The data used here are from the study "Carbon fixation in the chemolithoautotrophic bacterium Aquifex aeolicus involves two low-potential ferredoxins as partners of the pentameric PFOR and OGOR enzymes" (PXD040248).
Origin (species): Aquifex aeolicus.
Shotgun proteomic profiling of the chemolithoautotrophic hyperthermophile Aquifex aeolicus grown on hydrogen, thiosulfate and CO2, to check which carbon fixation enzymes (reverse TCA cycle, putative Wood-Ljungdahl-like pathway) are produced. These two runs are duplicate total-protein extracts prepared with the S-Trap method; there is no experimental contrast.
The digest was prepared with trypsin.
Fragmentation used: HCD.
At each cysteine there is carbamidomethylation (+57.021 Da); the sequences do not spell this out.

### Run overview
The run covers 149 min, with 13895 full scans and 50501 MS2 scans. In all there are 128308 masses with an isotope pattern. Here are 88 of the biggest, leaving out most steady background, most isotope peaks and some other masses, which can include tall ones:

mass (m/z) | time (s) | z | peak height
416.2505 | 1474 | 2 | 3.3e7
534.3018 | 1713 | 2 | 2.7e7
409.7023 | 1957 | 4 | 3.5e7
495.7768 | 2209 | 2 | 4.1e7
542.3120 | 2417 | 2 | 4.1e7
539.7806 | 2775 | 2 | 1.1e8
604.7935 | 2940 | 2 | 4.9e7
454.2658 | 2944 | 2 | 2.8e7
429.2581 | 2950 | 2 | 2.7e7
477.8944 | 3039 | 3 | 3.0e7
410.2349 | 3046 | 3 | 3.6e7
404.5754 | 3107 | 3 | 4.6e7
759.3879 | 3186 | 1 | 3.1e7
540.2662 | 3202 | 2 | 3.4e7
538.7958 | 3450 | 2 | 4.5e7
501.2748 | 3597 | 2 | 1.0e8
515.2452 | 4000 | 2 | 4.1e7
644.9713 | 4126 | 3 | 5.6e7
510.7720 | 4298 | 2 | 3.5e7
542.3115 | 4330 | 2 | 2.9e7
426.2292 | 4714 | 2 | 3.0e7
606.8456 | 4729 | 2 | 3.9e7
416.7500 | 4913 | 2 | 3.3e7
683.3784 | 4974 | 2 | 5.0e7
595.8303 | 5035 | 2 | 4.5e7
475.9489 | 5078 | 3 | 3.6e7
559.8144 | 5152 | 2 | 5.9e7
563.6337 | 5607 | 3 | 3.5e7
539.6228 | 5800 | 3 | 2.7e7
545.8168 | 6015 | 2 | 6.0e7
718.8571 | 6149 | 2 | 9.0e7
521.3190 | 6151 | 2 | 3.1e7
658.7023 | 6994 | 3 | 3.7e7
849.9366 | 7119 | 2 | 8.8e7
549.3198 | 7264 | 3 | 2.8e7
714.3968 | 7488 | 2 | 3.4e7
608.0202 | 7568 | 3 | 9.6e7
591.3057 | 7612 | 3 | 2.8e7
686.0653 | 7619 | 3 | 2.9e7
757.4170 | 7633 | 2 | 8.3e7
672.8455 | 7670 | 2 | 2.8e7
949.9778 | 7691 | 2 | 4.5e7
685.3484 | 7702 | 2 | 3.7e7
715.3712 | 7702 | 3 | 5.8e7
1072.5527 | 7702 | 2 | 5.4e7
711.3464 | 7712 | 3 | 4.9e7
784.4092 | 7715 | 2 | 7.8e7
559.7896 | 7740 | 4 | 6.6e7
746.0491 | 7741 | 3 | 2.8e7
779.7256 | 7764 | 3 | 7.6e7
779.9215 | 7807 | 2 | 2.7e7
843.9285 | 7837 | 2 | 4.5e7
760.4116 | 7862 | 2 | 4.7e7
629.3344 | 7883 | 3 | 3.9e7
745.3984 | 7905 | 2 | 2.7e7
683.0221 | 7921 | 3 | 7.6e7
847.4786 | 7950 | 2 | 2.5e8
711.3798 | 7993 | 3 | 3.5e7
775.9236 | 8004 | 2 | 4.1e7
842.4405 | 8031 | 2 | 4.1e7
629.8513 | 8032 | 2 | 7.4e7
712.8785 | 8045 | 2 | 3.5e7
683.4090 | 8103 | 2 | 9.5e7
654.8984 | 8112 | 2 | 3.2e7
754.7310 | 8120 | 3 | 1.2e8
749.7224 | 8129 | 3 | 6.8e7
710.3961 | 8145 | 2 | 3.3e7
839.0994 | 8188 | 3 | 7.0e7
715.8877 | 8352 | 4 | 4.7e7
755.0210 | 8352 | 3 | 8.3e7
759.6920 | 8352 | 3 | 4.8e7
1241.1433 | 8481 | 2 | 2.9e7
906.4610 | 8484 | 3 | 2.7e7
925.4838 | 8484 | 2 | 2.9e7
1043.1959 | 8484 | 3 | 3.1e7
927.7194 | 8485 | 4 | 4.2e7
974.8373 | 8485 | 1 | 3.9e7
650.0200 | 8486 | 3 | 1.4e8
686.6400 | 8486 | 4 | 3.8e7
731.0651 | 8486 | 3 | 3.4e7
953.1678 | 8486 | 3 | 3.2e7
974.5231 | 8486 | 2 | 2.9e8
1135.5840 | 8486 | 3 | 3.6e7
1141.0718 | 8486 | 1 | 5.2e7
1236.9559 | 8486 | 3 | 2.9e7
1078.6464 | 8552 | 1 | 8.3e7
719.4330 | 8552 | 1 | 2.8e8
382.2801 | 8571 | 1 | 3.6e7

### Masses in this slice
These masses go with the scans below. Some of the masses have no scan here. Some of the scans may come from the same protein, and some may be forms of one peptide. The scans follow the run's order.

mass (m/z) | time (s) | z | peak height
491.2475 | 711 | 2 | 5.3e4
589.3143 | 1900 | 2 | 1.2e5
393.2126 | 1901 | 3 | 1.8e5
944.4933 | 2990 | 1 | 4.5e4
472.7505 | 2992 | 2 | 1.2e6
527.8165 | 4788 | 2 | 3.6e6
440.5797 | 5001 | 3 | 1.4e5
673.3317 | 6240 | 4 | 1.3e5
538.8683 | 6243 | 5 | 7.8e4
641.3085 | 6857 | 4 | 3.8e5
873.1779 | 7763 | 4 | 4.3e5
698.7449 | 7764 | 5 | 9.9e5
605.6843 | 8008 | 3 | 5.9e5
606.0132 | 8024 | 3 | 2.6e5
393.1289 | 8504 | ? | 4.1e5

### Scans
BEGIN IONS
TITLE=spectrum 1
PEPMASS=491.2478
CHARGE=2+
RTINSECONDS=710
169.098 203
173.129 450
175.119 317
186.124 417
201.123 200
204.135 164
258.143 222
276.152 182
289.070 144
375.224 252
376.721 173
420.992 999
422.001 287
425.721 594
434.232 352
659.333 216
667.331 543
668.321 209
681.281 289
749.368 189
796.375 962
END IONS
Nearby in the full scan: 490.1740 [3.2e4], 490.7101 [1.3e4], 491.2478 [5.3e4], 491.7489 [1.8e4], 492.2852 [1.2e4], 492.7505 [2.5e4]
Proposed peptides:
* GKEYEVEK | almost certain
From: Threonine--tRNA ligase (thrS, O67583)
Fragment ions: 276.152: y2; 375.224: y3; 667.331: y5; 796.375: y6; 186.124: b2; 258.143: y2-H2O; 169.098: b2-NH3

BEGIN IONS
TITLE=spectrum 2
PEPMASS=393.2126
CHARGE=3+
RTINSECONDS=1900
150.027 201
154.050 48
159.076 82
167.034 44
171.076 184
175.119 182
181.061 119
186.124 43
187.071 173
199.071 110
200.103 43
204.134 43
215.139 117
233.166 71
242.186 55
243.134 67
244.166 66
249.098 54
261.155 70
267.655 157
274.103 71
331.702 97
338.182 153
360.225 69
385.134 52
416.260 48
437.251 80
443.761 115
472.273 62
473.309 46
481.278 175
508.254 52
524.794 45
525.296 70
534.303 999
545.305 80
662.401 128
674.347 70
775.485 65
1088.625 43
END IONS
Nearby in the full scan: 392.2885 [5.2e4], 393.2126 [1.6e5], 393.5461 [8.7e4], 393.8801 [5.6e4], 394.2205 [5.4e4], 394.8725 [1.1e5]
Proposed peptides:
* ESGEIKPVYR | almost certain
From: Threonine--tRNA ligase (thrS, O67583)
Fragment ions: 175.119: y1; 338.182: y2; 437.251: y3; 534.303: y4; 267.655: y4++; 662.401: y5; 331.702: y5++; 775.485: y6; 481.278: y8++; 524.794: y9++; 274.103: b3; 443.761: y7-H2O++; 472.273: y8-H2O++; 199.071: b2-H2O; 385.134: b4-H2O; 159.076: int. GE-CO; 187.071: int. GE; 215.139: int. EI-CO; 242.186: int. IK; 243.134: int. EI

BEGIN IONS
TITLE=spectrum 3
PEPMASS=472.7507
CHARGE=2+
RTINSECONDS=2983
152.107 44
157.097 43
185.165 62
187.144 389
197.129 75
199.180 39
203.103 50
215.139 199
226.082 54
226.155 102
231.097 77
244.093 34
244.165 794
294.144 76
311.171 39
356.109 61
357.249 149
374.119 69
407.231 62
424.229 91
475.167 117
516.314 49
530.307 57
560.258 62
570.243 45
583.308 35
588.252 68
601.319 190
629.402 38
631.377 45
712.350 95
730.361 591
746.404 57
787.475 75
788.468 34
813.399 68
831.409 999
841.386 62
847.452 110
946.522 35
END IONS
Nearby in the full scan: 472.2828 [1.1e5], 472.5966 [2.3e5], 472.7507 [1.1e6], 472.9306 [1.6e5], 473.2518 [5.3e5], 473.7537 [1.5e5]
Proposed peptides:
* ITEEDLPK | almost certain
From: Threonine--tRNA ligase (thrS, O67583)
Fragment ions: 244.165: y2; 357.249: y3; 601.319: y5; 730.361: y6; 831.409: y7; 215.139: b2; 588.252: b5; 226.155: y2-H2O; 583.308: y5-H2O; 712.350: y6-H2O; 813.399: y7-H2O; 197.129: b2-H2O; 570.243: b5-H2O; 187.144: a2; 560.258: a5; 203.103: int. TE-CO; 231.097: int. TE; 356.109: int. EED-H2O; 374.119: int. EED; 475.167: int. TEED

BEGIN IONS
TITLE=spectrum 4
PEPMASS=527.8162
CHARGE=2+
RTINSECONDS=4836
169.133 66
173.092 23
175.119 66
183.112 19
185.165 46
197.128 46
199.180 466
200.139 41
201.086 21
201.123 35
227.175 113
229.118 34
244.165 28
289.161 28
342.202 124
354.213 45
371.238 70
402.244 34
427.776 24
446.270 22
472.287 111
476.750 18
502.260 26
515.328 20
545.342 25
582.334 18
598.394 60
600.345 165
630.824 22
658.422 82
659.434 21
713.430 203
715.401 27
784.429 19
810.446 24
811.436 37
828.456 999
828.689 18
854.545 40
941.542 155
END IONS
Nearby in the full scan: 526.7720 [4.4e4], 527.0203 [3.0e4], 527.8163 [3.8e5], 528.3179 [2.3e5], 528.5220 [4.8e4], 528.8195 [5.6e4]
Proposed peptides:
* IIDLQTPVR | almost certain
From: Threonine--tRNA ligase (thrS, O67583)
Fragment ions: 175.119: y1; 371.238: y3; 472.287: y4; 600.345: y5; 713.430: y6; 828.456: y7; 941.542: y8; 227.175: b2; 342.202: b3; 354.213: y3-NH3; 582.334: y5-H2O; 810.446: y7-H2O; 811.436: y7-NH3; 199.180: a2; 169.133: int. PV-CO; 197.128: int. PV; 201.123: int. ID-CO; 229.118: int. ID

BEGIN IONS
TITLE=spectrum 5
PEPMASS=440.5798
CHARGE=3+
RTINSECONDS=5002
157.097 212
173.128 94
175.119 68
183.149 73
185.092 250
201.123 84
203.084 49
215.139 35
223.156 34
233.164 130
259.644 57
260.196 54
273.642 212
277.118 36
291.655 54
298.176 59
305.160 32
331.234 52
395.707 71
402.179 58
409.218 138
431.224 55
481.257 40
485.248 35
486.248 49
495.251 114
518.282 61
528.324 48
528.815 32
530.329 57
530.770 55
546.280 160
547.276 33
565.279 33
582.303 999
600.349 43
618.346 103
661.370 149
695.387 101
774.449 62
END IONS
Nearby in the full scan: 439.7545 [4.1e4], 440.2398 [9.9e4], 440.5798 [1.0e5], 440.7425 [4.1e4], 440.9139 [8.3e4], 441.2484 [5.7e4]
Proposed peptides:
* HSLAHIMAQALK | almost certain
From: Threonine--tRNA ligase (thrS, O67583)
Fragment ions: 260.196: y2; 331.234: y3; 530.329: y5; 661.370: y6; 774.449: y7; 409.218: b4; 546.280: b5; 273.642: b5++; 395.707: b7++; 431.224: b8++; 495.251: b9++; 530.770: b10++; 486.248: b9-H2O++; 518.282: a5; 402.179: int. MAQA
Apparently also in the isolation window: SPIPYFR (2+, m/z 440.24): 175.119: y1; 185.092: b2; 298.176: b3; 485.248: y3; 582.303: y4; 695.387: y5

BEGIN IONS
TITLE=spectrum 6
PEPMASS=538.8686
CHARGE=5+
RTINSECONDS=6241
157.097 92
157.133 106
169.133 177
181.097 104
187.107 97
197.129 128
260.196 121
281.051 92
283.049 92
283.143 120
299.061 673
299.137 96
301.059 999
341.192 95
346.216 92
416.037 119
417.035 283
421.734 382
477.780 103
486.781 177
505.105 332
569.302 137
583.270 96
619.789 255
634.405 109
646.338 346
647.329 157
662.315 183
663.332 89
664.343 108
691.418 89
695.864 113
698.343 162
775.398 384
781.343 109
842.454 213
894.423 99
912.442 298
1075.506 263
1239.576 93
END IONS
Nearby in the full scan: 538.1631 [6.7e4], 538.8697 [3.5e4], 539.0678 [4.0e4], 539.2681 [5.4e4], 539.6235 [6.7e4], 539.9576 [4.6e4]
Proposed peptides:
* KVHLGVGPTTEEGFYYDVEVEGHK | highly likely
From: Threonine--tRNA ligase (thrS, O67583)
Fragment ions: 341.192: y3; 569.302: y5; 698.343: y6; 912.442: y8; 1075.506: y9; 619.789: y10++; 634.405: b6; 691.418: b7; 346.216: b7++; 894.423: y8-H2O; 486.781: b10-H2O++

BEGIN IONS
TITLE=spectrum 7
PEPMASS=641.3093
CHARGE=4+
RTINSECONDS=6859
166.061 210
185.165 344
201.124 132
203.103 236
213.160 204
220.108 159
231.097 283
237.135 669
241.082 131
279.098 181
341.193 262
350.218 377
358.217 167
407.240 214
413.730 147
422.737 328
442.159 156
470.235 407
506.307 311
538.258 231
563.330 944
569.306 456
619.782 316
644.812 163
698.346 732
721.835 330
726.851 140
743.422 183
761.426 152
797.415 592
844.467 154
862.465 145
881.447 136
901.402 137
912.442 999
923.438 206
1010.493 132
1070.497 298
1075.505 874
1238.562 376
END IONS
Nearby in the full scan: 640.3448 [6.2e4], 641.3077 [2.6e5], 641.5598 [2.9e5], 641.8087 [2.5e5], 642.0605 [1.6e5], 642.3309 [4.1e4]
Relative to scan 6, this peptide measures about 128.10 Da lighter. The peaks in common include that scan's y3, y5, y6, y8, y9 and y10++. Shifted by that mass: scan 6's b6 to 506.307 (b5 here), b7 to 563.330 (b6 here).
Proposed peptides:
* VHLGVGPTTEEGFYYDVEVEGHK | almost certain
From: Threonine--tRNA ligase (thrS, O67583)
Fragment ions: 341.193: y3; 470.235: y4; 569.306: y5; 698.346: y6; 797.415: y7; 912.442: y8; 1075.505: y9; 538.258: y9++; 1238.562: y10; 619.782: y10++; 721.835: y12++; 901.402: y15++; 237.135: b2; 350.218: b3; 407.240: b4; 506.307: b5; 563.330: b6; 761.426: b8; 743.422: b8-H2O; 844.467: b9-H2O; 422.737: b9-H2O++; 203.103: int. TT; 231.097: int. TE; 279.098: int. YD; 442.159: int. YYD

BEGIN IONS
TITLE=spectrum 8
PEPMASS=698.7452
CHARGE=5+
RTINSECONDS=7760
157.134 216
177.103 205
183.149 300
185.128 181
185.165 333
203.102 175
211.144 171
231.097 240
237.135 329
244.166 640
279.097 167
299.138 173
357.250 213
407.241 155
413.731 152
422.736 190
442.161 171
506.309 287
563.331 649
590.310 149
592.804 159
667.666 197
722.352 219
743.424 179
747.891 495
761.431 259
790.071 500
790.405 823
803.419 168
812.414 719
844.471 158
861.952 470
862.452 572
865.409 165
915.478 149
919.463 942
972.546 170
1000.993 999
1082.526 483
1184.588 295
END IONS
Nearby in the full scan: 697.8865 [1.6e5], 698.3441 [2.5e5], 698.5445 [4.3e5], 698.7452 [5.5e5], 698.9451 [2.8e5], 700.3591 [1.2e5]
Proposed peptides:
* VHLGVGPTTEEGFYYDVEVEGHKITEEDLPK with an M+2 precursor | highly likely
From: Threonine--tRNA ligase (thrS, O67583)
Fragment ions: 244.166: y2; 357.250: y3; 747.891: y13++; 812.414: y14++; 861.952: y15++; 919.463: y16++; 1000.993: y17++; 667.666: y17+++; 1082.526: y18++; 237.135: b2; 407.241: b4; 506.309: b5; 563.331: b6; 761.431: b8; 743.424: b8-H2O; 844.471: b9-H2O; 422.736: b9-H2O++; 183.149: int. LP-CO; 203.102: int. TT; 211.144: int. LP; 231.097: int. TE; 279.097: int. YD; 442.161: int. YYD; 862.452: y15++ iso1

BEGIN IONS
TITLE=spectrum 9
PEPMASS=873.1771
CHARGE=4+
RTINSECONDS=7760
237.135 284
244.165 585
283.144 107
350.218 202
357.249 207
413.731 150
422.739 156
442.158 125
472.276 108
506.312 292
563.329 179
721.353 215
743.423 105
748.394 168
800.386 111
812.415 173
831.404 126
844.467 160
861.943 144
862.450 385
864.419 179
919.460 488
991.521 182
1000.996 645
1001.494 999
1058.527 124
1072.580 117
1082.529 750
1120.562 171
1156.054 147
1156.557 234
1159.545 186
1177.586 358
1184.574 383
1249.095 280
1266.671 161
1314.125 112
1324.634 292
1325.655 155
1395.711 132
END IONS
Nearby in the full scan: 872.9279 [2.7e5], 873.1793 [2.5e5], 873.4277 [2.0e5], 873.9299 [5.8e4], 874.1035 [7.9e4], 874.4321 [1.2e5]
Proposed peptides:
* VHLGVGPTTEEGFYYDVEVEGHKITEEDLPK with an M+2 precursor | almost certain
From: Threonine--tRNA ligase (thrS, O67583)
Fragment ions: 244.165: y2; 357.249: y3; 472.276: y4; 831.404: y7; 1072.580: y9; 1266.671: y11; 1395.711: y12; 812.415: y14++; 861.943: y15++; 919.460: y16++; 1000.996: y17++; 1082.529: y18++; 1156.054: y19++; 1184.574: y20++; 1249.095: y21++; 237.135: b2; 350.218: b3; 506.312: b5; 563.329: b6; 991.521: b10; 1120.562: b11; 1177.586: b12; 1324.634: b13; 743.423: b8-H2O; 844.467: b9-H2O; 422.739: b9-H2O++; 442.158: int. YYD; 862.450: y15++ iso1; 1001.494: y17++ iso1; 1156.557: y19++ iso1

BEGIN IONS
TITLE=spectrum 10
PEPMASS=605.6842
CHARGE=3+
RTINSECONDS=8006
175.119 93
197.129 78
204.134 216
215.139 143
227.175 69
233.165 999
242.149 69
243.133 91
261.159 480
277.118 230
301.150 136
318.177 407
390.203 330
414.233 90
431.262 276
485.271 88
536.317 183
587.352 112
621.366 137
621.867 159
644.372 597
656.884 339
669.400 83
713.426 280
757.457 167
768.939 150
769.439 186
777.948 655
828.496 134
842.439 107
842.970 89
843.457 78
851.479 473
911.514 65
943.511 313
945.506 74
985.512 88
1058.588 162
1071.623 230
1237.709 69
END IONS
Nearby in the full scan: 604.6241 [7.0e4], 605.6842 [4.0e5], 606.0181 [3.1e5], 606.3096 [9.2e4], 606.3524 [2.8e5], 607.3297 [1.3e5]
Proposed peptides:
* IFELAGIKDALGGVINGK | almost certain
From: Threonine--tRNA ligase (thrS, O67583)
Fragment ions: 204.134: y2; 318.177: y3; 431.262: y4; 587.352: y6; 644.372: y7; 757.457: y8; 828.496: y9; 1071.623: y11; 536.317: y11++; 621.366: y13++; 656.884: y14++; 713.426: y15++; 777.948: y16++; 851.479: y17++; 261.159: b2; 390.203: b3; 1058.588: b10; 301.150: y3-NH3; 414.233: y4-NH3; 768.939: y16-H2O++; 769.439: y16-NH3++; 842.970: y17-NH3++; 485.271: b4-H2O; 233.165: a2; 215.139: int. EL-CO; 242.149: int. LAG; 243.133: int. EL; 277.118: int. FE; 621.867: y13++ iso1

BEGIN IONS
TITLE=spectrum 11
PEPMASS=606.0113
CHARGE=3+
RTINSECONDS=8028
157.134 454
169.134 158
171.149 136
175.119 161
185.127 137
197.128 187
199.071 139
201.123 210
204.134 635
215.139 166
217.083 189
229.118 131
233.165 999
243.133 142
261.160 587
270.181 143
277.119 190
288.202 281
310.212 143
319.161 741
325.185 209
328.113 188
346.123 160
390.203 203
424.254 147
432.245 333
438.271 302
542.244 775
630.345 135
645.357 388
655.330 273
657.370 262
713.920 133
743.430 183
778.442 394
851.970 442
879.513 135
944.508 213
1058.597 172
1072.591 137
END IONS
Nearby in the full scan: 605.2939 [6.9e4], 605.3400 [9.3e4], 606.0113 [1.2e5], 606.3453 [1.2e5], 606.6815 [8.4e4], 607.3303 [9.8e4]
Against scan 10, the neutral mass is about 0.98 Da heavier. Recurring here: scan 10's b2, b3, b10 and y2. Moved by the same mass, divided by the ion's charge: that scan's y3 to 319.161, y4 to 432.245, y7 to 645.357, y11 to 1072.591, y14++ to 657.370.
Proposed peptides:
* IFELAGIKDALGGVIN(deam)GK | almost certain
From: Threonine--tRNA ligase (thrS, O67583)
Fragment ions: 204.134: y2; 319.161: y3; 432.245: y4; 645.357: y7; 944.508: y10; 1072.591: y11; 657.370: y14++; 713.920: y15++; 778.442: y16++; 851.970: y17++; 261.160: b2; 390.203: b3; 1058.597: b10; 233.165: a2; 157.134: int. LA-CO; 185.127: int. LA; 201.123: int. IN(deam)-CO; 215.139: int. EL-CO; 229.118: int. IN(deam); 243.133: int. EL; 270.181: int. GVI; 277.119: int. FE

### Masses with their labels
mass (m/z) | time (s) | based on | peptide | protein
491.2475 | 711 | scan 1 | GKEYEVEK | thrS
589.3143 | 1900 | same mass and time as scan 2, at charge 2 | ESGEIKPVYR | thrS
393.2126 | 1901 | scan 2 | ESGEIKPVYR | thrS
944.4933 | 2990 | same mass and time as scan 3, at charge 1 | ITEEDLPK | thrS
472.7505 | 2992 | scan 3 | ITEEDLPK | thrS
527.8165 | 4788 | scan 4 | IIDLQTPVR | thrS
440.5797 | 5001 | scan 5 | HSLAHIMAQALK | thrS
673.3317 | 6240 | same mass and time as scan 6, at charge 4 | KVHLGVGPTTEEGFYYDVEVEGHK | thrS
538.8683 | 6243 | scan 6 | KVHLGVGPTTEEGFYYDVEVEGHK | thrS
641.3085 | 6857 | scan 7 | VHLGVGPTTEEGFYYDVEVEGHK | thrS
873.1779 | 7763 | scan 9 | VHLGVGPTTEEGFYYDVEVEGHKITEEDLPK with an M+2 precursor | thrS
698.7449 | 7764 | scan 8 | VHLGVGPTTEEGFYYDVEVEGHKITEEDLPK with an M+2 precursor | thrS
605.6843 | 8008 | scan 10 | IFELAGIKDALGGVINGK | thrS
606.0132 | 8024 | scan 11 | IFELAGIKDALGGVIN(deam)GK | thrS
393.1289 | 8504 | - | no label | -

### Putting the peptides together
- Scans 1, 2, 3, 4, 5, 6, 7, 8, 9, 10 and 11: 9 peptides of Threonine--tRNA ligase (thrS, O67583). These scans cover residues 10-17, 24-60, 71-82 and 89-120 of its 638 residues.